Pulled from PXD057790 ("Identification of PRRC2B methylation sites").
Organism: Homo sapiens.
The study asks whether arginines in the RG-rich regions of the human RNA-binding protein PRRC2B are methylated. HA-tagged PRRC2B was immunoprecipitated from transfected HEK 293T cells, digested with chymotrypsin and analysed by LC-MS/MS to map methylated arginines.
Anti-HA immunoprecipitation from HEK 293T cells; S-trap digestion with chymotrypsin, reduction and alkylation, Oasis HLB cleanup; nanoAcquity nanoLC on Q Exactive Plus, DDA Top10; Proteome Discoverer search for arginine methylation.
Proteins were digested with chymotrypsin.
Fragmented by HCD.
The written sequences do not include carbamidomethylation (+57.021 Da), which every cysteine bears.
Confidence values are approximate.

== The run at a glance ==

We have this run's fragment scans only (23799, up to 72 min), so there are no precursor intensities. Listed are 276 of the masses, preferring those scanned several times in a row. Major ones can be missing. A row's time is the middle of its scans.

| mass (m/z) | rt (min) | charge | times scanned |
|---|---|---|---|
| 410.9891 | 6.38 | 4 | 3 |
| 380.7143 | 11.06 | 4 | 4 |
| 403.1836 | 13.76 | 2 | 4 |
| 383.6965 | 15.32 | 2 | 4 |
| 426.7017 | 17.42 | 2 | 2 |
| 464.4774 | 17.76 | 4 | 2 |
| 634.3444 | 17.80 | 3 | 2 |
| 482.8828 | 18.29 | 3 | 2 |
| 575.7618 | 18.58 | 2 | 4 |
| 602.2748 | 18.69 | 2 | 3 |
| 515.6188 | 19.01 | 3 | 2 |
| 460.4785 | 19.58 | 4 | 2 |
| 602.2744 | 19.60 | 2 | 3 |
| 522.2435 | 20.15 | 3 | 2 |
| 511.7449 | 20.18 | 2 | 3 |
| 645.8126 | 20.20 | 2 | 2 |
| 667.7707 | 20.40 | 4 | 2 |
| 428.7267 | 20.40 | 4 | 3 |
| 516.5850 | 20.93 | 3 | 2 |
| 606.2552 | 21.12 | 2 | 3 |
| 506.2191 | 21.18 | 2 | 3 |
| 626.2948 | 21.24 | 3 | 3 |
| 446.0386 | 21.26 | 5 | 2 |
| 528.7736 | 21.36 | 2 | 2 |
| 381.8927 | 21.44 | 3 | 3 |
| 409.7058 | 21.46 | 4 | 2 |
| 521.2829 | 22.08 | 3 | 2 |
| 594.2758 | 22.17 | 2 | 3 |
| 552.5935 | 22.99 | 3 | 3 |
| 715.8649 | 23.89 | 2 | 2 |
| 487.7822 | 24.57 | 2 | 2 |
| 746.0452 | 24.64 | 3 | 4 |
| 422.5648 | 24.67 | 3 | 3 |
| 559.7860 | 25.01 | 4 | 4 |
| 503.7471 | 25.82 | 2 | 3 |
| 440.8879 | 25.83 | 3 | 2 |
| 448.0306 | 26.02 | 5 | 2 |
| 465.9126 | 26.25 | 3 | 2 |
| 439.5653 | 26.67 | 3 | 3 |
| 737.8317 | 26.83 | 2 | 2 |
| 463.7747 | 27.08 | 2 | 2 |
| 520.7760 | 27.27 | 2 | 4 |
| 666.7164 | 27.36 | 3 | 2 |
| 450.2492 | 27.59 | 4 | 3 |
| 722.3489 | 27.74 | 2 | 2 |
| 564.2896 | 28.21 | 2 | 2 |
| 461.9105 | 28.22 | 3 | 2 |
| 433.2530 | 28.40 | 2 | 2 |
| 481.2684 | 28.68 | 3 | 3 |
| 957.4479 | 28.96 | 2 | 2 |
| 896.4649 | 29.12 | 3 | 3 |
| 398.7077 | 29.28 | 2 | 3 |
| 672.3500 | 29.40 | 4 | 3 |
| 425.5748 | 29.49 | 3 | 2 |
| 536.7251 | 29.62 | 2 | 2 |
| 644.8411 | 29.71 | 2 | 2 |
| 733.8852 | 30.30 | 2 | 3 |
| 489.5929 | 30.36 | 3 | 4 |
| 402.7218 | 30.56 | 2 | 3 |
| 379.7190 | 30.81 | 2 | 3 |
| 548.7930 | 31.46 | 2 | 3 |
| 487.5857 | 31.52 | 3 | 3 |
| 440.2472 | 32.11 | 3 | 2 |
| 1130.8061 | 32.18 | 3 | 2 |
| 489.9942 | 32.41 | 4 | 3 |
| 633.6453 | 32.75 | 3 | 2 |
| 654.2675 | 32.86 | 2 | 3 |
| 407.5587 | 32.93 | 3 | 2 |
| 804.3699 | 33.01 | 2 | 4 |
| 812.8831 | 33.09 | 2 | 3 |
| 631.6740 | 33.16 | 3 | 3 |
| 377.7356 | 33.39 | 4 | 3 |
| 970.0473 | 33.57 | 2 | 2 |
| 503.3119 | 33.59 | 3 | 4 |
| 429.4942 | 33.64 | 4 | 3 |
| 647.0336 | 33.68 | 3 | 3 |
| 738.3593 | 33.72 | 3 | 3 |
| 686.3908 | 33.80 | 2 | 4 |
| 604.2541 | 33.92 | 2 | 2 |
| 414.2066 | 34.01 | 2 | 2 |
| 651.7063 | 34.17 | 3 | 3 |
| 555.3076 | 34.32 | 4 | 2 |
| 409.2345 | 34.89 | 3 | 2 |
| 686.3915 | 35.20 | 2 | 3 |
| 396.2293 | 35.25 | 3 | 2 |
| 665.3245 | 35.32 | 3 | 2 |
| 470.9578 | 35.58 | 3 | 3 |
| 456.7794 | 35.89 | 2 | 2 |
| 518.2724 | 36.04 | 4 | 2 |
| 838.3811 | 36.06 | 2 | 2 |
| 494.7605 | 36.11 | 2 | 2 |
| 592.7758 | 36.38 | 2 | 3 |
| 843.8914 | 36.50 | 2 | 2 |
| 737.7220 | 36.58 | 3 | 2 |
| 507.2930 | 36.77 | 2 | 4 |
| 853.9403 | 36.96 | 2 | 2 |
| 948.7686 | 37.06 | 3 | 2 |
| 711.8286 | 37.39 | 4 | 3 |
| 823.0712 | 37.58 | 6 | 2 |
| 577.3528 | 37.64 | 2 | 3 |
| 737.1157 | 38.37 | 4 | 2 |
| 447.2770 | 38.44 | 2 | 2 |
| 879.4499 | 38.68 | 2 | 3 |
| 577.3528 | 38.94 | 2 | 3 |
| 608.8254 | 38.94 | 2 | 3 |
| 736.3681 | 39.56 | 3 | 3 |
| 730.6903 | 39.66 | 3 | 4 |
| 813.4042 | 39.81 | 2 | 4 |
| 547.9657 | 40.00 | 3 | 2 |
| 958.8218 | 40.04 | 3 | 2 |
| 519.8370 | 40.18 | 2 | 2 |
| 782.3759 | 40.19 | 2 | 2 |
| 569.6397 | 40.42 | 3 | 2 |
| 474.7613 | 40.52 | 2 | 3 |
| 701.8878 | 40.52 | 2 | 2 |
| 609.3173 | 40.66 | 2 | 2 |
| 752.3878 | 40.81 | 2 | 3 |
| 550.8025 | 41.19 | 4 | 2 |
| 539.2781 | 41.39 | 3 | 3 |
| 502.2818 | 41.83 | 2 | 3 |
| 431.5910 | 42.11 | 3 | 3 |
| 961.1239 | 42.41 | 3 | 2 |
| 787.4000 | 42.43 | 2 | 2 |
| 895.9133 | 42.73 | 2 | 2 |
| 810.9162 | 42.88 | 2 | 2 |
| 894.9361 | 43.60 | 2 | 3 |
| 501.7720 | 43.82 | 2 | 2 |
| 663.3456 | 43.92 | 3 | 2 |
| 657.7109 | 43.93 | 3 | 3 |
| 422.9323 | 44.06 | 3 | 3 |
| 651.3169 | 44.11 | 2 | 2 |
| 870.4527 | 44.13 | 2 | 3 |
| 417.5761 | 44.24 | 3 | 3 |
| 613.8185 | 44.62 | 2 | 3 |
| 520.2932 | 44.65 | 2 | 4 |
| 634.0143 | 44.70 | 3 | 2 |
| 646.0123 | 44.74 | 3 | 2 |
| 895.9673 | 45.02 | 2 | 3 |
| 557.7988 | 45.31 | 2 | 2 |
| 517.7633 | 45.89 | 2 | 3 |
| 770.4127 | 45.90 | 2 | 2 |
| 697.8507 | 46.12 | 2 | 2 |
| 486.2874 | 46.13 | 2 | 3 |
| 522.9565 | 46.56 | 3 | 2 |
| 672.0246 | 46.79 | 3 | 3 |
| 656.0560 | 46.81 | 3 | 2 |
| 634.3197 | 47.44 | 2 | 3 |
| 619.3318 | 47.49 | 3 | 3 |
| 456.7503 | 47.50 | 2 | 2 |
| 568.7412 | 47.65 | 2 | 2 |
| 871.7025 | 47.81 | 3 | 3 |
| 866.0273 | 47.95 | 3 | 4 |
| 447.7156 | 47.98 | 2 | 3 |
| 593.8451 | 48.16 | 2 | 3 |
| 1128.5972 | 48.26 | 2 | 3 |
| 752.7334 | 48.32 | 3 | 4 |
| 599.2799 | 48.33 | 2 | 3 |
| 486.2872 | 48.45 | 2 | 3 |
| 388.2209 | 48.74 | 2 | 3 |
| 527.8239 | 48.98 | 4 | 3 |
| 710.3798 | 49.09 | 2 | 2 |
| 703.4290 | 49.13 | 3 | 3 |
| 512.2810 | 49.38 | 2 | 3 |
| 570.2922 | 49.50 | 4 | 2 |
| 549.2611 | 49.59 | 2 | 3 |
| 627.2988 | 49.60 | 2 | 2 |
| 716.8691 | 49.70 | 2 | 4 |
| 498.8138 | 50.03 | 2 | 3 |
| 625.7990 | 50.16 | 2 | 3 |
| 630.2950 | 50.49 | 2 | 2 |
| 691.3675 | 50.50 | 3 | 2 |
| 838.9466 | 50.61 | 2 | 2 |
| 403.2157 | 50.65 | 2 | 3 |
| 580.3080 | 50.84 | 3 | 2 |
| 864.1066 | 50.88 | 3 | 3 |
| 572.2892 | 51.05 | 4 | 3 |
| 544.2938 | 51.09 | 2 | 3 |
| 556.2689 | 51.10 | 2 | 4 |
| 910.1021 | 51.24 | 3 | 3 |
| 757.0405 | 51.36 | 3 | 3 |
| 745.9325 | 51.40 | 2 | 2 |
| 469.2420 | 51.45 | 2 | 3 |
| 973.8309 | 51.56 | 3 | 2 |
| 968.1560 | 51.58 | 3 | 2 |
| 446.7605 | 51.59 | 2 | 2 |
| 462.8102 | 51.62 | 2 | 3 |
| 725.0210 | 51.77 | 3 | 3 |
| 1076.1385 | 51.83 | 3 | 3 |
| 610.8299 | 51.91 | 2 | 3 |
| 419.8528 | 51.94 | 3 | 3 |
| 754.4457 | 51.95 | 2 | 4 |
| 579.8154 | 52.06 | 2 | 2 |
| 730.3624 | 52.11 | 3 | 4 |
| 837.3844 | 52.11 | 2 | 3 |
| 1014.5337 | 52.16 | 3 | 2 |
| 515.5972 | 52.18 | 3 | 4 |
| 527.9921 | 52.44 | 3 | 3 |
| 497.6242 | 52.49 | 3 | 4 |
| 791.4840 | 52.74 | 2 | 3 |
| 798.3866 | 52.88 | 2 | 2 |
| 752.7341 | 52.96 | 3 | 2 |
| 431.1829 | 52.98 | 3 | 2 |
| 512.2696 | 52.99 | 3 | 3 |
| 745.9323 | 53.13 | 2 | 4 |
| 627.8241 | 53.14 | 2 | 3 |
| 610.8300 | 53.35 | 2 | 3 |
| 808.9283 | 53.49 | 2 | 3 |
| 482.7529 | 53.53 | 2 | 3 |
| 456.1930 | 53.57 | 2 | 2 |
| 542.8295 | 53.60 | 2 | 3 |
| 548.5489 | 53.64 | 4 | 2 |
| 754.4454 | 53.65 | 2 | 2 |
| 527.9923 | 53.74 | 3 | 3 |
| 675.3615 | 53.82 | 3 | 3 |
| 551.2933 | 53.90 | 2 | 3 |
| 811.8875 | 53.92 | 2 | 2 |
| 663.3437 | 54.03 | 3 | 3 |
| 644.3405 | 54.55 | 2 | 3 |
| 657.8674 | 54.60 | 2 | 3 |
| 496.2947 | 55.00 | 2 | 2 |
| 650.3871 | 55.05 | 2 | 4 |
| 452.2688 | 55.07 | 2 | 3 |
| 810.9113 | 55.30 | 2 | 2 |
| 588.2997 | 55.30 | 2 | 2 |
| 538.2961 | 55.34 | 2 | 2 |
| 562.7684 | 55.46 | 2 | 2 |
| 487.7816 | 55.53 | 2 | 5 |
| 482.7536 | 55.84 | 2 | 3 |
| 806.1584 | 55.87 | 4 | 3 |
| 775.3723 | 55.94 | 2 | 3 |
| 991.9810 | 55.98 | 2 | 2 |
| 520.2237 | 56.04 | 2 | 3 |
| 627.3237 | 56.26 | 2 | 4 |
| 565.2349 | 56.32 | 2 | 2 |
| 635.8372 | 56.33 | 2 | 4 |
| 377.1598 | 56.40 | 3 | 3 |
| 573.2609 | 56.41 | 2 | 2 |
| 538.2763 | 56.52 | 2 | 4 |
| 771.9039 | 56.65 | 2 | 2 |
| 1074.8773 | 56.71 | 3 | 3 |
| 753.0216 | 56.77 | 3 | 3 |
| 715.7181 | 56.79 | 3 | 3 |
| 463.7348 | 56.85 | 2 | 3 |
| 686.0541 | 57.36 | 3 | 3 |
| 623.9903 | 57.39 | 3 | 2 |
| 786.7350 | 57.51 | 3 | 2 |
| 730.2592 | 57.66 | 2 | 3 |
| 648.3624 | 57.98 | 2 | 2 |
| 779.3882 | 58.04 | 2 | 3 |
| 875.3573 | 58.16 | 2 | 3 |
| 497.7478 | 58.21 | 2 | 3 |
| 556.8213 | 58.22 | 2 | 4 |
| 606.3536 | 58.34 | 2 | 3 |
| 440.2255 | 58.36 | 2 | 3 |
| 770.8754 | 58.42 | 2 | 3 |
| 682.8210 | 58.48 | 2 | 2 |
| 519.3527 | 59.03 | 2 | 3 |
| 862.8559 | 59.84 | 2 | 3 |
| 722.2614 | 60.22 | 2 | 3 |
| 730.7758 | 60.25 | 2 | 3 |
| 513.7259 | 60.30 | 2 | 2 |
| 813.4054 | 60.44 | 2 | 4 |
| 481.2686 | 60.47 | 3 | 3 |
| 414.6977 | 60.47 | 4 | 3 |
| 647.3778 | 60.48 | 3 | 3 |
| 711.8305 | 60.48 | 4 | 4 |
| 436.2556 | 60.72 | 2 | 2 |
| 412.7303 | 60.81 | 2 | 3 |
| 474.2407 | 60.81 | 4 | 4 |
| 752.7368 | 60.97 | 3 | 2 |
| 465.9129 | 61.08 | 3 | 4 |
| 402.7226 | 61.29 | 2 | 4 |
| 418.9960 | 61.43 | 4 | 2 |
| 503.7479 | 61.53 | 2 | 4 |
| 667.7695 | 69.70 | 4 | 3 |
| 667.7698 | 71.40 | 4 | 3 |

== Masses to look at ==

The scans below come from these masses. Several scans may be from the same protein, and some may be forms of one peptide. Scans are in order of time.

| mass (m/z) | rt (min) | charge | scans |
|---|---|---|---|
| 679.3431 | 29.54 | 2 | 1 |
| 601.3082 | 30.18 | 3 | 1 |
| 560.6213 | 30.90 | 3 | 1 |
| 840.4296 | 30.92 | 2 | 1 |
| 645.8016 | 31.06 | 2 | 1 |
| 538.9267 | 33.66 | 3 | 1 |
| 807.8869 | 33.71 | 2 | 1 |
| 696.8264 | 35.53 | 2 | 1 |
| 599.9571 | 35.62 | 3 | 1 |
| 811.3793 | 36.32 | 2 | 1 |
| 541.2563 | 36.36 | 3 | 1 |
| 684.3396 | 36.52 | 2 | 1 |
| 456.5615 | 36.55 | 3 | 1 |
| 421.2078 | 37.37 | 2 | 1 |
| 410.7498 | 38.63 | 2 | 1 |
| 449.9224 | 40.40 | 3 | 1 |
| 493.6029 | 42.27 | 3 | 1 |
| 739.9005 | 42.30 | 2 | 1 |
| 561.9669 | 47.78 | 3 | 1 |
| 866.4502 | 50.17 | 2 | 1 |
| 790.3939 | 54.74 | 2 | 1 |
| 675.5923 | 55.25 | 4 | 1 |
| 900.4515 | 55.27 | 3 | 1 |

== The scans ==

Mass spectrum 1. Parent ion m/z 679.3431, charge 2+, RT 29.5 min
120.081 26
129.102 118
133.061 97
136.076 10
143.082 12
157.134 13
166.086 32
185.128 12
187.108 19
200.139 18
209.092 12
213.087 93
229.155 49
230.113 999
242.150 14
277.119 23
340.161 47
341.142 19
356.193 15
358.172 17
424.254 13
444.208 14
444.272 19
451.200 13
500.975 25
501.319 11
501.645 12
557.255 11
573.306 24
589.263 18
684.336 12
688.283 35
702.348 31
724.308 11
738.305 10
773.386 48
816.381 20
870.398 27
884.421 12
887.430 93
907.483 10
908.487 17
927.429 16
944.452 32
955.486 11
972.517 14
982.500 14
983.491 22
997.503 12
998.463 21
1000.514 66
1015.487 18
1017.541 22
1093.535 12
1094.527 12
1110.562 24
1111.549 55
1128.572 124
Best match: LAKMEEANIQPN [firm, 99%]
Fragment ions:
y1	133.061
a2	157.134
b2	185.128
AK internal	200.139
y2-NH3	213.087
y2	230.113
IQ internal	242.150
y3-H2O	340.161
y3-NH3	341.142
NIQ internal	356.193
y3	358.172
b5	573.306
b6-H2O	684.336
b6	702.348
b7	773.386
b8-NH3	870.398
b8	887.430
a9	972.517
b9-H2O	982.500
b9-NH3	983.491
b9	1000.514
b10-H2O	1110.562
b10-NH3	1111.549
b10	1128.572

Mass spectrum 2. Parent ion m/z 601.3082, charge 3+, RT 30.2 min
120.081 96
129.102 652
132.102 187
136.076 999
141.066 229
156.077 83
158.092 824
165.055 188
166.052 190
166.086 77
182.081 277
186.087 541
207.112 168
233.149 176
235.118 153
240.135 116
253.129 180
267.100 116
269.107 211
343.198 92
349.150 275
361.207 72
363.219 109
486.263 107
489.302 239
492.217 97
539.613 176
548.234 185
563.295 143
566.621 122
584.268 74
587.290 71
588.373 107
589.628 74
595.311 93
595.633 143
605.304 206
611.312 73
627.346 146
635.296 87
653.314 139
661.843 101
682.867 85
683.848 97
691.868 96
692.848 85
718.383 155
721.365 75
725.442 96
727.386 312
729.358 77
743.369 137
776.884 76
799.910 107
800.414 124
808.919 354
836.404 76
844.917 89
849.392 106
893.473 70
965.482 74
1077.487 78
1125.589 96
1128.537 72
Best match: NAYAEKGDIDHVKQTL [firm, 99%]
Fragment ions:
y1	132.102
Imm-Y	136.076
a2	158.092
b2	186.087
y2	233.149
y3-H2O	343.198
b3	349.150
y3	361.207
y6²⁺	363.219
y4	489.302
y14³⁺	539.613
y10²⁺	563.295
y5	588.373
precursor-H2O³⁺	595.311
precursor-NH3³⁺	595.633
y11²⁺	627.346
y12-H2O²⁺	682.867
y12²⁺	691.868
y13-H2O²⁺	718.383
b13²⁺	721.365
y13²⁺	727.386
y14-H2O²⁺	799.910
y14-H2O²⁺ iso1	800.414
y14²⁺	808.919
b10	1077.487
y10	1125.589

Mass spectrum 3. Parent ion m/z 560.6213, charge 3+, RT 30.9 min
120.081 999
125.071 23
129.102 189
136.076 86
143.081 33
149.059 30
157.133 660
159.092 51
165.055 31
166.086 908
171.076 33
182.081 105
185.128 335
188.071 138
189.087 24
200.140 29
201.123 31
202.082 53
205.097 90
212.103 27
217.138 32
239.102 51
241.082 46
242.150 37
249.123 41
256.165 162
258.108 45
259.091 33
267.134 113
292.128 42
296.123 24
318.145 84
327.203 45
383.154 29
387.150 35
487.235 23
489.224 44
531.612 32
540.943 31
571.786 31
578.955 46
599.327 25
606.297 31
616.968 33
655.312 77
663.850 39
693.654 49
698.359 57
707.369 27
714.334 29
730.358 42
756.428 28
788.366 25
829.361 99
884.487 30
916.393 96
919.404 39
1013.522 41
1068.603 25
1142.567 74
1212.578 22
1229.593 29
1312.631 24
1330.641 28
Best match: AIAAKEKDIQEESTF [firm, 99%]
Fragment ions:
Imm-F	120.081
AA internal	143.081
a2	157.133
y1	166.086
ST-H2O internal	171.076
b2	185.128
ST internal	189.087
AK internal	200.140
EE-H2O internal	241.082
IQ internal	242.150
y2-H2O	249.123
b3	256.165
QE internal	258.108
EE internal	259.091
y2	267.134
b4	327.203
QEE internal	387.150
b11²⁺	599.327
b12²⁺	663.850
b13-H2O²⁺	698.359
b13²⁺	707.369
b10	1068.603

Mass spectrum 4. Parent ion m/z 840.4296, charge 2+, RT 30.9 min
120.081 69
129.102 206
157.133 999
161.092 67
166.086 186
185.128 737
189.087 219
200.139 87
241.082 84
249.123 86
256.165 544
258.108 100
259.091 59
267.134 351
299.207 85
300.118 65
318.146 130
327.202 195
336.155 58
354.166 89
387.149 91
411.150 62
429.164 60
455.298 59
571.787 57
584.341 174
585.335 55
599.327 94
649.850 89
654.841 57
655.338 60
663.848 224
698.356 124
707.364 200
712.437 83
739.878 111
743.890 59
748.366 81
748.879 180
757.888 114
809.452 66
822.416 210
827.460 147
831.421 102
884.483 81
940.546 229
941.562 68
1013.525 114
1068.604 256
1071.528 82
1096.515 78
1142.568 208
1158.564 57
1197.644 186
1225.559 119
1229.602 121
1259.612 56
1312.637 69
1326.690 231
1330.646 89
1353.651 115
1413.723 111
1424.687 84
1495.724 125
The same neutral mass as scan 3, at another charge and at about the same time. The peaks in common include scan 3's b3, b4, b10, b11²⁺, b12²⁺, b13²⁺, y1 and y2.
Best match: AIAAKEKDIQEESTF [firm, 99%]
Fragment ions:
Imm-F	120.081
a2	157.133
ST-CO internal	161.092
y1	166.086
b2	185.128
ST internal	189.087
AK internal	200.139
EE-H2O internal	241.082
y2-H2O	249.123
b3	256.165
QE internal	258.108
EE internal	259.091
y2	267.134
a4	299.207
b4	327.202
y3-H2O	336.155
y3	354.166
QEE internal	387.149
b5	455.298
b6	584.341
b11²⁺	599.327
b12-H2O²⁺	654.841
b12-NH3²⁺	655.338
b12²⁺	663.848
b13-H2O²⁺	698.356
b13²⁺	707.364
b7	712.437
y13²⁺	748.366
b14-H2O²⁺	748.879
b14²⁺	757.888
b8-H2O	809.452
b8	827.460
precursor-H2O²⁺	831.421
b9	940.546
b10	1068.604
y9	1096.515
b11	1197.644
y10	1225.559
b12	1326.690
y11	1353.651
b13	1413.723
y12	1424.687
y13	1495.724

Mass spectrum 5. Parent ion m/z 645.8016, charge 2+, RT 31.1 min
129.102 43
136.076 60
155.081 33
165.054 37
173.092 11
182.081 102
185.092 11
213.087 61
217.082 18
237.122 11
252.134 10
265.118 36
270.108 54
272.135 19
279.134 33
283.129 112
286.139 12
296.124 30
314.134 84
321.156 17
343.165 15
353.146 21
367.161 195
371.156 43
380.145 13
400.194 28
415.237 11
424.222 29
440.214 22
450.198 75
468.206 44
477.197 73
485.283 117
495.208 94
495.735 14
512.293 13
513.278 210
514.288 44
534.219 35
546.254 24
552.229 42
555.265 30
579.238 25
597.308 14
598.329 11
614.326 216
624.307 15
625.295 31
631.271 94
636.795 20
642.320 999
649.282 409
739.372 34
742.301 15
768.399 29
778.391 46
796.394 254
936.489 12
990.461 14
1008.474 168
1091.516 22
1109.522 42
Best match: RDAGIEPGPDTY [firm, 99%]
Fragment ions:
Imm-Y	136.076
PG internal	155.081
y1	182.081
PD-CO internal	185.092
PD internal	213.087
DT internal	217.082
PGP internal	252.134
y2-H2O	265.118
GPD internal	270.108
b2	272.135
y2	283.129
PDT-H2O internal	296.124
PDT internal	314.134
PGPD internal	367.161
GPDT internal	371.156
y3-H2O	380.145
b4	400.194
PGPDT internal	468.206
y4-H2O	477.197
a5	485.283
y4	495.208
b10-H2O²⁺	495.735
b5	513.278
y5-H2O	534.219
b11-H2O²⁺	546.254
y5	552.229
b11²⁺	555.265
a6	614.326
b6-H2O	624.307
b6-NH3	625.295
y6-H2O	631.271
precursor-H2O²⁺	636.795
b6	642.320
y6	649.282
b7	739.372
a8	768.399
b8-H2O	778.391
b8	796.394
b10-H2O	990.461
b10	1008.474
b11-H2O	1091.516
b11	1109.522

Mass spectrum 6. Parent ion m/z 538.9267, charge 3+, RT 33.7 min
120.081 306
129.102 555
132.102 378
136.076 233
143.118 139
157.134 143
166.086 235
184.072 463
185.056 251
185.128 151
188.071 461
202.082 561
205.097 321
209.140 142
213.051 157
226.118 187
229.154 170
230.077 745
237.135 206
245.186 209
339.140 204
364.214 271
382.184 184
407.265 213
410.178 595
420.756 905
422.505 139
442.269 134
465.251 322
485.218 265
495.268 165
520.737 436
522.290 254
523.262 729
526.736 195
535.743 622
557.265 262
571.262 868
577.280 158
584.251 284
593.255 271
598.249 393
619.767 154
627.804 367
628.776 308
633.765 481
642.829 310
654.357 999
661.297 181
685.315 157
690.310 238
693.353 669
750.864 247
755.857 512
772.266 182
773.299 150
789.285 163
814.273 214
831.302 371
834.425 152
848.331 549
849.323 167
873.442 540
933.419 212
Best match: NDTCRSGGLGGSHALL [good, 90%]
Fragment ions:
y1	132.102
a2	202.082
b2-NH3	213.051
b2	230.077
y2	245.186
GGSH internal	339.140
y13²⁺	642.829
y7	654.357
y14²⁺	693.353
y15²⁺	750.864
b7-H2O	773.299
b8-NH3	831.302
b8	848.331

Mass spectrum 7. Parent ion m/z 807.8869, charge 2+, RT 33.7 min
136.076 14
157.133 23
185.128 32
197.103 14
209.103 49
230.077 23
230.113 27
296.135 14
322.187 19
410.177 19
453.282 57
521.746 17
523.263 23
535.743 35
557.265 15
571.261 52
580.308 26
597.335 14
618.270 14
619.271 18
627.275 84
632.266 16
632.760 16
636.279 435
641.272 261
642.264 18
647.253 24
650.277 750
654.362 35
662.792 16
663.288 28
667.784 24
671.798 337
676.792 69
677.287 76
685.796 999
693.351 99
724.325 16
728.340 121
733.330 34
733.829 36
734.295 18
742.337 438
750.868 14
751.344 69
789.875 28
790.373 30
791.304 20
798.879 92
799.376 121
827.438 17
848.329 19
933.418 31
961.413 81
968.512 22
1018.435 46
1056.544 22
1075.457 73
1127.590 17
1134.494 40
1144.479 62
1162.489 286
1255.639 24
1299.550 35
The same neutral mass as scan 6, in a different charge state and at about the same time. The peaks in common include that scan's b2, b8, y7, y14²⁺ and y15²⁺.
Best match: NDTCRSGGLGGSHALL [firm, 99%]
Fragment ions:
AL-CO internal	157.133
AL internal	185.128
HA internal	209.103
b2	230.077
SHA internal	296.135
HAL internal	322.187
y4	453.282
y6	597.335
b13-H2O²⁺	641.272
b5	647.253
b13²⁺	650.277
y7	654.362
b14-H2O²⁺	676.792
b14-NH3²⁺	677.287
b14²⁺	685.796
y14²⁺	693.351
b15-H2O²⁺	733.330
b15-NH3²⁺	733.829
b15²⁺	742.337
y15²⁺	750.868
b7	791.304
precursor-H2O²⁺	798.879
precursor-NH3²⁺	799.376
b8	848.329
a9	933.418
b9	961.413
y11	968.512
b10	1018.435
b11	1075.457
a12	1134.494
b12-H2O	1144.479
b12	1162.489
b13	1299.550

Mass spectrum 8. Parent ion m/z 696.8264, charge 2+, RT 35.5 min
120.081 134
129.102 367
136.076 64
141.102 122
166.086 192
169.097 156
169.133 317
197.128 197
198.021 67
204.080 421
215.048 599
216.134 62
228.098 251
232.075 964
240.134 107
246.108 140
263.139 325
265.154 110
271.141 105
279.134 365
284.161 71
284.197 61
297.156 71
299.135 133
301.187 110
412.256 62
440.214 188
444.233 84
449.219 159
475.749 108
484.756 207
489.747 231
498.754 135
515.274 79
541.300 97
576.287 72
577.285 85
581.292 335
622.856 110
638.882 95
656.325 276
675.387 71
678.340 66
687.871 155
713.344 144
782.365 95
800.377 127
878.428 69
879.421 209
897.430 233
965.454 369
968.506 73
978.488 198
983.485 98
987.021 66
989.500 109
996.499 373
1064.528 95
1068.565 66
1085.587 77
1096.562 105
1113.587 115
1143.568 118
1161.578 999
Best match: ACPVSKEDGPSVF [firm, 99%]
Fragment ions:
Imm-F	120.081
y1	166.086
a2	204.080
b2	232.075
y2	265.154
PVS internal	284.161
PVSK internal	412.256
PVSKE internal	541.300
y11²⁺	581.292
PVSKED internal	656.325
y8	878.428
y9	965.454
y10	1064.528
y11-H2O	1143.568
y11	1161.578

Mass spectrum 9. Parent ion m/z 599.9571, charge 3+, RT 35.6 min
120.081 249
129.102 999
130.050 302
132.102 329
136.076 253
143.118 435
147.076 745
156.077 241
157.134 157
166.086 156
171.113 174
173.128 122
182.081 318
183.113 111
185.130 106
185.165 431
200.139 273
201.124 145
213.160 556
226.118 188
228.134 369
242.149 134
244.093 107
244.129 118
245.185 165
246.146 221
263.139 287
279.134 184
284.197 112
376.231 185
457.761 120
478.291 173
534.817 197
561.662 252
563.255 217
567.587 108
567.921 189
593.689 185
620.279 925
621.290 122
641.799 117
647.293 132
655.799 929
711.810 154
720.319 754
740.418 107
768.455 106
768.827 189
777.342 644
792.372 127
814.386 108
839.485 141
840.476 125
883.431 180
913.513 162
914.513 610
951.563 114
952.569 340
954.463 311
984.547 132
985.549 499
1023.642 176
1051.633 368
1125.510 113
Best match: VTGHARAGDMENAENIL [good, 90%]
Fragment ions:
y1	132.102
a2	173.128
b2-H2O	183.113
b2	201.124
AGD internal	244.093
y2	245.185
b11²⁺	563.255
b12²⁺	620.279
b13²⁺	655.799
b14-NH3²⁺	711.810
b14²⁺	720.319
b15-NH3²⁺	768.827
b15²⁺	777.342
b11	1125.510

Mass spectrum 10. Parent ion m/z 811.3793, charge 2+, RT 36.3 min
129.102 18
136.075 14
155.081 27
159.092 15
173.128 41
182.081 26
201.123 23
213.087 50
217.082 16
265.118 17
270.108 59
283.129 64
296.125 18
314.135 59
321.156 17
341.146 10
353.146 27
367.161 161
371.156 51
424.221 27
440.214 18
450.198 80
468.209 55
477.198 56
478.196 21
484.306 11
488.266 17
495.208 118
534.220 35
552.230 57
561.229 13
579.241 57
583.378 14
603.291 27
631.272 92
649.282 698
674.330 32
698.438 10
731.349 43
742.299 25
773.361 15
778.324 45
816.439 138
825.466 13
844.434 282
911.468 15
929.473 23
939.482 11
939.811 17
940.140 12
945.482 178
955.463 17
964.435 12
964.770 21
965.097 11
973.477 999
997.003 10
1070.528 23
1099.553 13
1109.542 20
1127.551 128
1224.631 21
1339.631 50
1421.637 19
Against scan 5, the neutral mass is about 331.16 Da heavier. Recurring here: that scan's y1, y2, y4, y5 and y6. Shifted by that mass: that scan's b2 to 603.291 (b5 here), b4 to 731.349 (b7 here), b5 to 844.434 (b8 here), b6 to 973.477 (b9 here), b7 to 1070.528 (b10 here).
Best match: TVMRDAGIEPGPDTY [firm, 99%]
Fragment ions:
Imm-Y	136.075
PG internal	155.081
a2	173.128
y1	182.081
b2	201.123
PD internal	213.087
DT internal	217.082
y2-H2O	265.118
GPD internal	270.108
y2	283.129
PDT-H2O internal	296.125
PDT internal	314.135
PGPD internal	367.161
GPDT internal	371.156
PGPDT internal	468.209
y4-H2O	477.198
b4	488.266
y4	495.208
y5-H2O	534.220
y5	552.230
b5	603.291
y6-H2O	631.272
y6	649.282
b6	674.330
b7	731.349
y7	778.324
a8	816.439
b8	844.434
a9	945.482
b9-H2O	955.463
b9	973.477
b10	1070.528
a11	1099.553
b11-H2O	1109.542
b11	1127.551
b13	1339.631
y13	1421.637

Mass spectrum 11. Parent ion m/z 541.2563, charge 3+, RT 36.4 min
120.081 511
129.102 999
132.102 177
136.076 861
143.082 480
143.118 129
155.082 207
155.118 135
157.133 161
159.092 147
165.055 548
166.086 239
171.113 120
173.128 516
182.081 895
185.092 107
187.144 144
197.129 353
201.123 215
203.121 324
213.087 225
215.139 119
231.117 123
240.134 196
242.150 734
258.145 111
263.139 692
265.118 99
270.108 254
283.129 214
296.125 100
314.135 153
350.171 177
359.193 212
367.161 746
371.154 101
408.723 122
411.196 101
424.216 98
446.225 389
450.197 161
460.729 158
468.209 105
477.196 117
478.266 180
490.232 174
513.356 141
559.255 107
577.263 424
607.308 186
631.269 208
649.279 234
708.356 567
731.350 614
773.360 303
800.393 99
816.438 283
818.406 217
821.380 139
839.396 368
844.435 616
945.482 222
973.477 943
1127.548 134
The same neutral mass as scan 10, at another charge and at about the same time. Recurring here: scan 10's b2, b7, b8, b9, b11, y1, y2 and y6.
Best match: TVMRDAGIEPGPDTY [firm, 99%]
Fragment ions:
Imm-Y	136.076
a2	173.128
y1	182.081
b2	201.123
AGI internal	242.150
y2-H2O	265.118
GPD internal	270.108
y2	283.129
PDT-H2O internal	296.125
PDT internal	314.135
PGPD internal	367.161
GPDT internal	371.154
PGPDT internal	468.209
y4-H2O	477.196
y6-H2O	631.269
y6	649.279
b7	731.350
a8	816.438
b8	844.435
a9	945.482
b9	973.477
b11	1127.548

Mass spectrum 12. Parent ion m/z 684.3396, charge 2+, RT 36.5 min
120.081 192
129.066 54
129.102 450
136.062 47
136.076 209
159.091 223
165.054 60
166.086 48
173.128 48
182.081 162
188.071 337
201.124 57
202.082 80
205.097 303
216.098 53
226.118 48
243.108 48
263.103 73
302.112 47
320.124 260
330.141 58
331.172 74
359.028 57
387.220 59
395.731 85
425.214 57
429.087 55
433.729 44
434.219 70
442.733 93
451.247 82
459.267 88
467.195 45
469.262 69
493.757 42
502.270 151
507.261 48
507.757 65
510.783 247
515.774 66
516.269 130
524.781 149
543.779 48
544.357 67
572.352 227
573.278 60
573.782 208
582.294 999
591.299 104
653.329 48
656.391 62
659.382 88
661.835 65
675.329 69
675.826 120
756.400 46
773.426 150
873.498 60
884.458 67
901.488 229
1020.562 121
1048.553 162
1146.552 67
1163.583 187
Best match: SSRKISNQFDW [firm, 99%]
Fragment ions:
Imm-F	120.081
Imm-W	159.091
IS-CO internal	173.128
IS internal	201.124
SN internal	202.082
y1	205.097
NQ internal	243.108
FD internal	263.103
y2-H2O	302.112
y2	320.124
SNQ internal	330.141
b3	331.172
b7²⁺	387.220
b8-NH3²⁺	442.733
b8²⁺	451.247
b4	459.267
y3	467.195
b9-H2O²⁺	515.774
b9-NH3²⁺	516.269
b9²⁺	524.781
a5	544.357
b5	572.352
b10-NH3²⁺	573.782
b10²⁺	582.294
b6	659.382
precursor-H2O²⁺	675.329
precursor-NH3²⁺	675.826
b7-NH3	756.400
b7	773.426
b8-NH3	884.458
b8	901.488
a9	1020.562
b9	1048.553
b10-NH3	1146.552
b10	1163.583

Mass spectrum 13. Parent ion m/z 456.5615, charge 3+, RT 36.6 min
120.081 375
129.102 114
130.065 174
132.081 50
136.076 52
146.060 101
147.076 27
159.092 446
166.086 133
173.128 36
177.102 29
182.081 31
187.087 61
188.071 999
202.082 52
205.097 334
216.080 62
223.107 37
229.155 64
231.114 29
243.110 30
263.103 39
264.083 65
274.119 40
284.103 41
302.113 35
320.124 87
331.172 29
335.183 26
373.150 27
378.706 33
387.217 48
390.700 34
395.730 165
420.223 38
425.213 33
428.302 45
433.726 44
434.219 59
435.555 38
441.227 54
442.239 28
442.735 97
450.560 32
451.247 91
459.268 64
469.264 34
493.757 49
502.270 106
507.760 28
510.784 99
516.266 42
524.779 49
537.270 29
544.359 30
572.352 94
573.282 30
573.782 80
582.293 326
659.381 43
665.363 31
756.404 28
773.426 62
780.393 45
Same neutral mass as scan 12, in a different charge state and at about the same time. Shared peaks include scan 12's b6, b7, b7²⁺, b8²⁺, b9²⁺, b10²⁺, y1 and y2.
Best match: SSRKISNQFDW [firm, 99%]
Fragment ions:
Imm-F	120.081
a2	147.076
Imm-W	159.092
y1-H2O	187.087
SN internal	202.082
y1	205.097
NQ internal	243.110
FD internal	263.103
y2-H2O	302.113
y2	320.124
b3	331.172
b7-NH3²⁺	378.706
b7²⁺	387.217
b4-NH3	442.239
b8-NH3²⁺	442.735
precursor-H2O³⁺	450.560
b8²⁺	451.247
b4	459.268
b9-NH3²⁺	516.266
b9²⁺	524.779
a5	544.359
b5	572.352
b10-NH3²⁺	573.782
b10²⁺	582.293
b6	659.381
b7-NH3	756.404
b7	773.426

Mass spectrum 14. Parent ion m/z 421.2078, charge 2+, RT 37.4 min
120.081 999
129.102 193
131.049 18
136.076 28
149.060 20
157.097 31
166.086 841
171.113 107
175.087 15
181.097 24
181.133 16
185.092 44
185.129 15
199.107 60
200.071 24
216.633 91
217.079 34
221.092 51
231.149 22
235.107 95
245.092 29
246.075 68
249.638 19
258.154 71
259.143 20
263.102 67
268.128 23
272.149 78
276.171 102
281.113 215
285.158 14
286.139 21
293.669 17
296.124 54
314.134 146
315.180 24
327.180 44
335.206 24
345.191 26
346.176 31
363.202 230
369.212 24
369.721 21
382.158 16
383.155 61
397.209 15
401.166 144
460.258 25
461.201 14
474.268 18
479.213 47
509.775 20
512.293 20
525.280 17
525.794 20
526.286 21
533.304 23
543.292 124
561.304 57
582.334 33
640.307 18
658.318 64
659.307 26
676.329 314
Best match: KFSPTDF [firm, 99%]
Fragment ions:
Imm-F	120.081
SP-CO internal	157.097
y1	166.086
PT-CO internal	171.113
PT-H2O internal	181.097
SP internal	185.092
PT internal	199.107
TD internal	217.079
FS internal	235.107
b2-NH3	259.143
y2-H2O	263.102
SPT-H2O internal	268.128
b5-H2O²⁺	272.149
b2	276.171
y2	281.113
SPT internal	286.139
PTD-H2O internal	296.124
PTD internal	314.134
a3	335.206
b3-H2O	345.191
b3-NH3	346.176
b3	363.202
y3	382.158
SPTD internal	401.166
b4	460.258
y4-H2O	461.201
y4	479.213
a5	533.304
b5-H2O	543.292
b5	561.304
b6-H2O	658.318
b6-NH3	659.307
b6	676.329

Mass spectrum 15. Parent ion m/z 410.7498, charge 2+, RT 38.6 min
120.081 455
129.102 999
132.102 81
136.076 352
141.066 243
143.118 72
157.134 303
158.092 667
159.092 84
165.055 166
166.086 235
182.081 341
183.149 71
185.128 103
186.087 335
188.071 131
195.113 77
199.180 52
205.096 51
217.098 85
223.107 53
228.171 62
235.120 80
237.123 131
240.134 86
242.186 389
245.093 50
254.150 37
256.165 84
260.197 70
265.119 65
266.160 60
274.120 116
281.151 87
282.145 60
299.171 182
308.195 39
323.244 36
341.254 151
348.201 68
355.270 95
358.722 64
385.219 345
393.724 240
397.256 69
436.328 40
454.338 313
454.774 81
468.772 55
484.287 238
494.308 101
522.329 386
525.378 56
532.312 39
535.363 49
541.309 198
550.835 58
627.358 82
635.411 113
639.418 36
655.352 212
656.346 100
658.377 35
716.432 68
Best match: NALLKVY [speculative, 35%]
Fragment ions:
Imm-Y	136.076
a2	158.092
y1	182.081
b2	186.087
y2	281.151
b3-NH3	282.145
b3	299.171
LKV internal	341.254
LLK internal	355.270
LLKV internal	454.338
y4	522.329
y5	635.411
b6	639.418

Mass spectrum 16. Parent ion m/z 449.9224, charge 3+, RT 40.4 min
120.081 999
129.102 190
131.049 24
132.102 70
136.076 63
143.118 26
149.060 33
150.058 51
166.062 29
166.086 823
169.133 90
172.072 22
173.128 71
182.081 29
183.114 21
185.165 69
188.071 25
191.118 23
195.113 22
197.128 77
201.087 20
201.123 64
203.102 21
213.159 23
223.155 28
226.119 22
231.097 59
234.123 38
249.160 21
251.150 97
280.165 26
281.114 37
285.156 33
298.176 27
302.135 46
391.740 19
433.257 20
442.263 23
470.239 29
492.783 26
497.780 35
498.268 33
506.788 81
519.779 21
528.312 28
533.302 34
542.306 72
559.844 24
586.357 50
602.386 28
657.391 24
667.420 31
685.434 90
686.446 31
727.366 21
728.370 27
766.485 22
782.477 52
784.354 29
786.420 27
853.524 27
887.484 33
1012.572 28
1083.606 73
Best match: KTKDLPVTEAVF [firm, 99%]
Fragment ions:
Imm-F	120.081
y1	166.086
PV-CO internal	169.133
VT-CO internal	173.128
VT-H2O internal	183.114
PV internal	197.128
EA internal	201.087
VT internal	201.123
TE-CO internal	203.102
TE internal	231.097
PVT-H2O internal	280.165
PVT internal	298.176
TEA internal	302.135
b7²⁺	391.740
b8-H2O²⁺	433.257
b8²⁺	442.263
b9-H2O²⁺	497.780
b9²⁺	506.788
b10-H2O²⁺	533.302
b10²⁺	542.306
b5	586.357
b7	782.477
b9	1012.572
b10	1083.606

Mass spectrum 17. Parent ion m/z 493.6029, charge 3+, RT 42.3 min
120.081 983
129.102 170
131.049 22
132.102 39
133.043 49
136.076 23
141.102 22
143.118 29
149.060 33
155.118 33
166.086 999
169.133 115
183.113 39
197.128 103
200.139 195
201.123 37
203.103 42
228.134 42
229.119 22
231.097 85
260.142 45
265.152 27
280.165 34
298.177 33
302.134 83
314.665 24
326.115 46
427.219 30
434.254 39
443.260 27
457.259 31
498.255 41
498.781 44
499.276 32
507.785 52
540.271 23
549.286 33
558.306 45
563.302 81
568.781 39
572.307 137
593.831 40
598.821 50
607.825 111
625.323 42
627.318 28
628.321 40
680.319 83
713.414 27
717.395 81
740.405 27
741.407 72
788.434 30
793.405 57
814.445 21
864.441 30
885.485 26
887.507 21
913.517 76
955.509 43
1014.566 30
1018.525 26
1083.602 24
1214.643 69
Compared with scan 16, the neutral mass is about 131.04 Da heavier. The peaks in common include scan 16's y1. Shifted by that mass, divided by the ion's charge: scan 16's b5 to 717.395 (b6 here), b7 to 913.517 (b8 here), b7²⁺ to 457.259 (b8²⁺ here), b8²⁺ to 507.785 (b9²⁺ here), b9²⁺ to 572.307 (b10²⁺ here).
Best match: MKTKDLPVTEAVF [firm, 99%]
Fragment ions:
Imm-F	120.081
y1	166.086
PV-CO internal	169.133
VT-H2O internal	183.113
PV internal	197.128
VT internal	201.123
TE-CO internal	203.103
DL internal	229.119
TE internal	231.097
b2	260.142
y2	265.152
PVT-H2O internal	280.165
PVT internal	298.177
TEA internal	302.134
PVTE internal	427.219
b8²⁺	457.259
PVTEA internal	498.255
b9-H2O²⁺	498.781
b9-NH3²⁺	499.276
b9²⁺	507.785
b10-H2O²⁺	563.302
b10²⁺	572.307
b11-H2O²⁺	598.821
b11²⁺	607.825
b6	717.395
b7	814.445
b8	913.517
b9	1014.566
b11	1214.643

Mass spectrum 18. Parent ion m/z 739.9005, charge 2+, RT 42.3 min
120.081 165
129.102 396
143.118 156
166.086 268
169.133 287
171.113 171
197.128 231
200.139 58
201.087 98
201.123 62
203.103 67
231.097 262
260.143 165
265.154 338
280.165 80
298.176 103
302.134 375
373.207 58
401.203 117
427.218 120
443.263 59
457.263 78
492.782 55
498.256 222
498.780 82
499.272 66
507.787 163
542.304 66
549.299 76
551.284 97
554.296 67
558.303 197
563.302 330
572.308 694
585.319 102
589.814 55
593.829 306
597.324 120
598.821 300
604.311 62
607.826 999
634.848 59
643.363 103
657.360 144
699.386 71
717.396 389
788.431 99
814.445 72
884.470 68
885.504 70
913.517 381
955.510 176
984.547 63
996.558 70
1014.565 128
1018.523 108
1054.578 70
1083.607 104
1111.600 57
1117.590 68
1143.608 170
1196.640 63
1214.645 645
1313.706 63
The same neutral mass as scan 17, in a different charge state and at about the same time. Recurring here: scan 17's b8²⁺, b9, b9²⁺, b10²⁺, b11, b11²⁺, y1 and y2.
Best match: MKTKDLPVTEAVF [firm, 98%]
Fragment ions:
Imm-F	120.081
AV-CO internal	143.118
y1	166.086
PV-CO internal	169.133
AV internal	171.113
PV internal	197.128
EA internal	201.087
VT internal	201.123
TE-CO internal	203.103
TE internal	231.097
b2	260.143
y2	265.154
PVT-H2O internal	280.165
PVT internal	298.176
TEA internal	302.134
VTEA internal	401.203
PVTE internal	427.218
b8²⁺	457.263
PVTEA internal	498.256
b9-H2O²⁺	498.780
b9-NH3²⁺	499.272
b9²⁺	507.787
b10-H2O²⁺	563.302
b10²⁺	572.308
PVTEAV internal	597.324
b11-H2O²⁺	598.821
b5	604.311
b11²⁺	607.826
b12²⁺	657.360
b6-H2O	699.386
b6	717.396
b7	814.445
b8	913.517
b9-H2O	996.558
b9	1014.565
b10	1143.608
b11-H2O	1196.640
b11	1214.645
b12	1313.706

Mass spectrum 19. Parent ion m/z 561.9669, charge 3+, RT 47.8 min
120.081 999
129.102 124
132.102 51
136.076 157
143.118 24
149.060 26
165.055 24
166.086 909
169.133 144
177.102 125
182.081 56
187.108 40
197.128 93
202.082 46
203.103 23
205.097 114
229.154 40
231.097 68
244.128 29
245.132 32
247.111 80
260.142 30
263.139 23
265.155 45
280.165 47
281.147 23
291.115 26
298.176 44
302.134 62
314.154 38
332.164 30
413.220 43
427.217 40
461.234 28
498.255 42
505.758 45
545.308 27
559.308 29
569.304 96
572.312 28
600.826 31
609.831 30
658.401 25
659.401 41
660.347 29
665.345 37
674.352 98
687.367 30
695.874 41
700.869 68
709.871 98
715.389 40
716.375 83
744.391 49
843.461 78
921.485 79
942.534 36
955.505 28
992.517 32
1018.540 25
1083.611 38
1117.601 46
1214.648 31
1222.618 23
Best match: GFMKTKDLPVTEAVF as its M+1 isotope [firm, 99%]
Fragment ions:
Imm-F	120.081
y1	166.086
PV-CO internal	169.133
a2	177.102
PV internal	197.128
TE-CO internal	203.103
b2	205.097
TE internal	231.097
KD internal	244.128
MK internal	260.142
y2	265.155
PVT-H2O internal	280.165
PVT internal	298.176
TEA internal	302.134
PVTE internal	427.217
PVTEA internal	498.255
b10²⁺	559.308
b11-H2O²⁺	600.826
b11²⁺	609.831
y6	665.345
b12²⁺	674.352
b13-H2O²⁺	700.869
b13²⁺	709.871
y7-H2O	744.391
b8	921.485
b9	1018.540
b10	1117.601

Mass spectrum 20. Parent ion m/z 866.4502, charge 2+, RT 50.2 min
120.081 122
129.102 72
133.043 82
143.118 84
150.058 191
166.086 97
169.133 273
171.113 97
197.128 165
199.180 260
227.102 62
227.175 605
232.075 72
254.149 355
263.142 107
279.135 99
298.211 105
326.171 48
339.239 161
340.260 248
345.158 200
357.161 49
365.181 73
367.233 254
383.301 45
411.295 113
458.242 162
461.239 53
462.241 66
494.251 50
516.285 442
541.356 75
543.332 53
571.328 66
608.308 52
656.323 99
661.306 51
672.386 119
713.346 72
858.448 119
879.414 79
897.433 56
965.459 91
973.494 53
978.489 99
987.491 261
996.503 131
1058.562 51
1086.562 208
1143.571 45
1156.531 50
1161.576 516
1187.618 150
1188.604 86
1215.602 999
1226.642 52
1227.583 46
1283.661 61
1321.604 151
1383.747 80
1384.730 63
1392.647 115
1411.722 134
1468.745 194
Compared with scan 8, the neutral mass is about 339.25 Da heavier. Recurring here: that scan's y1, y9 and y11. Shifted by that mass: that scan's b2 to 571.328 (b5 here).
Best match: ILLACPVSKEDGPSVF [firm, 99%]
Fragment ions:
Imm-F	120.081
Imm-C(cam)	133.043
y1	166.086
a2	199.180
b2	227.175
LLA internal	298.211
b3	340.260
LAC internal	345.158
CPV internal	357.161
a4	383.301
b4	411.295
LLAC internal	458.242
a5	543.332
b5	571.328
PVSKED internal	656.323
y12²⁺	661.306
y9	965.459
y11-H2O	1143.571
y11	1161.576
b11	1226.642
b12	1283.661
y12	1321.604
y13	1392.647

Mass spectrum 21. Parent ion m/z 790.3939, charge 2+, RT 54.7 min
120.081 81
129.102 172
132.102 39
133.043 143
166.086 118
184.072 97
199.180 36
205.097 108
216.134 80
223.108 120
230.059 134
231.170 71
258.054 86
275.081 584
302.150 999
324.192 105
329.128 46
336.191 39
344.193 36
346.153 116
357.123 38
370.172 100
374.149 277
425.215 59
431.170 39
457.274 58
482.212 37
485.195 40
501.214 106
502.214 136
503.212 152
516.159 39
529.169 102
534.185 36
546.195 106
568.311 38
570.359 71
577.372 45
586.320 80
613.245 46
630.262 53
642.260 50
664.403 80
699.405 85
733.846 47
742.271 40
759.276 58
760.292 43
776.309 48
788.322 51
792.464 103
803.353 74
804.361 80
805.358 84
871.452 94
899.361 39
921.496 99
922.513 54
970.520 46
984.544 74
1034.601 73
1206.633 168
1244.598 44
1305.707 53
Best match: CNVGDIEGASKILGF [firm, 99%]
Fragment ions:
Imm-F	120.081
a1	133.043
y1	166.086
y2-H2O	205.097
SK internal	216.134
y2	223.108
b2-NH3	258.054
b2	275.081
y3	336.191
GASK internal	344.193
a3	346.153
b3-NH3	357.123
b3	374.149
b4	431.170
b5-NH3	529.169
b5	546.195
y5	577.372
b6-NH3	642.260
y6	664.403
b7	788.322
y8	792.464
b9-NH3	899.361
y9	921.496
y10	1034.601
y12	1206.633
b12	1244.598
y13	1305.707

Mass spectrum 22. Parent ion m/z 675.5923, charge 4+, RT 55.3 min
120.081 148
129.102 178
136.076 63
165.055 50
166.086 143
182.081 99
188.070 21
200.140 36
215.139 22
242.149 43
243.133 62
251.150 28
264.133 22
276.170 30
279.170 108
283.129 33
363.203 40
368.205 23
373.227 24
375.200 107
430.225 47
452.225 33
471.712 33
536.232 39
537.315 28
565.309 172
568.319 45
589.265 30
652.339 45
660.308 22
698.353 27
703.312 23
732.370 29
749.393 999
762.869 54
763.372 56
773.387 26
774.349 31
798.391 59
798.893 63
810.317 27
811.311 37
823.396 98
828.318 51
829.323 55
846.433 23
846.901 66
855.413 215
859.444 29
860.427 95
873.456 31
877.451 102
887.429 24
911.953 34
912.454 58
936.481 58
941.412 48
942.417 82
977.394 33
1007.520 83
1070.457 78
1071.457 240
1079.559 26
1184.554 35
Best match: KFSPTDFLAKMEEANIQPNRVTY [firm, 99%]
Fragment ions:
Imm-F	120.081
Imm-Y	136.076
y1	182.081
AK internal	200.140
IQ internal	242.149
b2	276.170
y2	283.129
b3	363.203
PNR internal	368.205
y6²⁺	375.200
y7-H2O²⁺	430.225
PNRVT internal	568.319
y5	652.339
b12²⁺	698.353
y6-NH3	732.370
y6	749.393
b13²⁺	762.869
b13²⁺ iso1	763.372
b20³⁺	773.387
b14²⁺	798.391
b14²⁺ iso1	798.893
b7	823.396
b15-NH3²⁺	846.901
b15²⁺	855.413
y7-H2O	859.444
y7-NH3	860.427
y7	877.451
b16²⁺	911.953
b16²⁺ iso1	912.454
b8	936.481
b9	1007.520

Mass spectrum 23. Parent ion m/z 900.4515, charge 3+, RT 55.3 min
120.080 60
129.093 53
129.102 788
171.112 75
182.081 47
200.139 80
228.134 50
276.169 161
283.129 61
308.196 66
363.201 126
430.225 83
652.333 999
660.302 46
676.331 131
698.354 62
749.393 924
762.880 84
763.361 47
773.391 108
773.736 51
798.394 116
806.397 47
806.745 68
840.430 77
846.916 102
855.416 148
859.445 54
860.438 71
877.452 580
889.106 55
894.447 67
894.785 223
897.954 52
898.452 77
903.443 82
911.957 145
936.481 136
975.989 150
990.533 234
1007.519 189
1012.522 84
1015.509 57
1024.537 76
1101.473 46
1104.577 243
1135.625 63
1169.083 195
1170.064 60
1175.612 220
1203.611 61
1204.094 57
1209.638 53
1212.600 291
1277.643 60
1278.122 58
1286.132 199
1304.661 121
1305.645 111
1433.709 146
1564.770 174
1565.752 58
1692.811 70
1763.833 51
The same neutral mass as scan 22, in a different charge state and at about the same time. Recurring here: scan 22's b14²⁺, b15²⁺, b16²⁺, y1, y2, y5, y6 and y7.
Best match: KFSPTDFLAKMEEANIQPNRVTY [firm, 99%]
Fragment ions:
Imm-F	120.080
y1	182.081
AK internal	200.139
NI internal	228.134
b2	276.169
y2	283.129
b3	363.201
y7-H2O²⁺	430.225
y5	652.333
b6	676.331
b12²⁺	698.354
y6	749.393
b13²⁺	762.880
b14²⁺	798.394
y14²⁺	846.916
b15²⁺	855.416
y7-H2O	859.445
y7-NH3	860.438
y7	877.452
precursor-H2O³⁺	894.447
precursor-NH3³⁺	894.785
b16-NH3²⁺	903.443
b16²⁺	911.957
b8	936.481
b17²⁺	975.989
y8	990.533
b9	1007.519
y17²⁺	1012.522
b18-H2O²⁺	1015.509
y9	1104.577
b10	1135.625
y20²⁺	1169.083
y10	1175.612
y21-H2O²⁺	1203.611
y21-NH3²⁺	1204.094
y21²⁺	1212.600
y22-NH3²⁺	1277.643
y22²⁺	1286.132
y11	1304.661
y12	1433.709
y13	1564.770
y14	1692.811

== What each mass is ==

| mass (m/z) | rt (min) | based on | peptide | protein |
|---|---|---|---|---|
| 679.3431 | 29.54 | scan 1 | LAKMEEANIQPN | LRPPRC |
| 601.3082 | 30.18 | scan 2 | NAYAEKGDIDHVKQTL | LRPPRC |
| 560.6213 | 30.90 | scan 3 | AIAAKEKDIQEESTF | LRPPRC |
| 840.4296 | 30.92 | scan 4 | AIAAKEKDIQEESTF | LRPPRC |
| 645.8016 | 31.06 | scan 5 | RDAGIEPGPDTY | LRPPRC |
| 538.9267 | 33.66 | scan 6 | NDTCRSGGLGGSHALL | LRPPRC |
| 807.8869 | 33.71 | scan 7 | NDTCRSGGLGGSHALL | LRPPRC |
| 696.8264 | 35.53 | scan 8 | ACPVSKEDGPSVF | LRPPRC |
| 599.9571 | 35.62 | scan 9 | VTGHARAGDMENAENIL | LRPPRC |
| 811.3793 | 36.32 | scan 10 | TVMRDAGIEPGPDTY | LRPPRC |
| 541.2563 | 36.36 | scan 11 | TVMRDAGIEPGPDTY | LRPPRC |
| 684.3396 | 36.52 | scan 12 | SSRKISNQFDW | LRPPRC |
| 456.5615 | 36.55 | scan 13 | SSRKISNQFDW | LRPPRC |
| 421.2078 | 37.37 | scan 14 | KFSPTDF | LRPPRC |
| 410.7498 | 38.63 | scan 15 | NALLKVY (only a guess) | LRPPRC, if the peptide is right |
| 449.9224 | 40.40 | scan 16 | KTKDLPVTEAVF | LRPPRC |
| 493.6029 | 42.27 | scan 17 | MKTKDLPVTEAVF | LRPPRC |
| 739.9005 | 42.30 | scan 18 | MKTKDLPVTEAVF | LRPPRC |
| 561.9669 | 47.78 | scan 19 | GFMKTKDLPVTEAVF as its M+1 isotope | LRPPRC |
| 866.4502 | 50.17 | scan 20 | ILLACPVSKEDGPSVF | LRPPRC |
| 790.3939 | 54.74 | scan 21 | CNVGDIEGASKILGF | LRPPRC |
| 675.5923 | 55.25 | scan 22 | KFSPTDFLAKMEEANIQPNRVTY | LRPPRC |
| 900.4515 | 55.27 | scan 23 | KFSPTDFLAKMEEANIQPNRVTY | LRPPRC |

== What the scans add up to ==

- Scans 1, 2, 3, 4, 5, 6, 7, 8, 9, 10, 11, 12, 13, 14, 16, 17, 18, 19, 20, 21, 22 and 23: 16 peptides of Leucine-rich PPR motif-containing protein, mitochondrial (LRPPRC, P42704). These scans cover residues 60-85, 110-125, 178-200, 208-235, 239-270, 275-290 and 357-372 of its 1394 residues. Scan 15 may belong here too.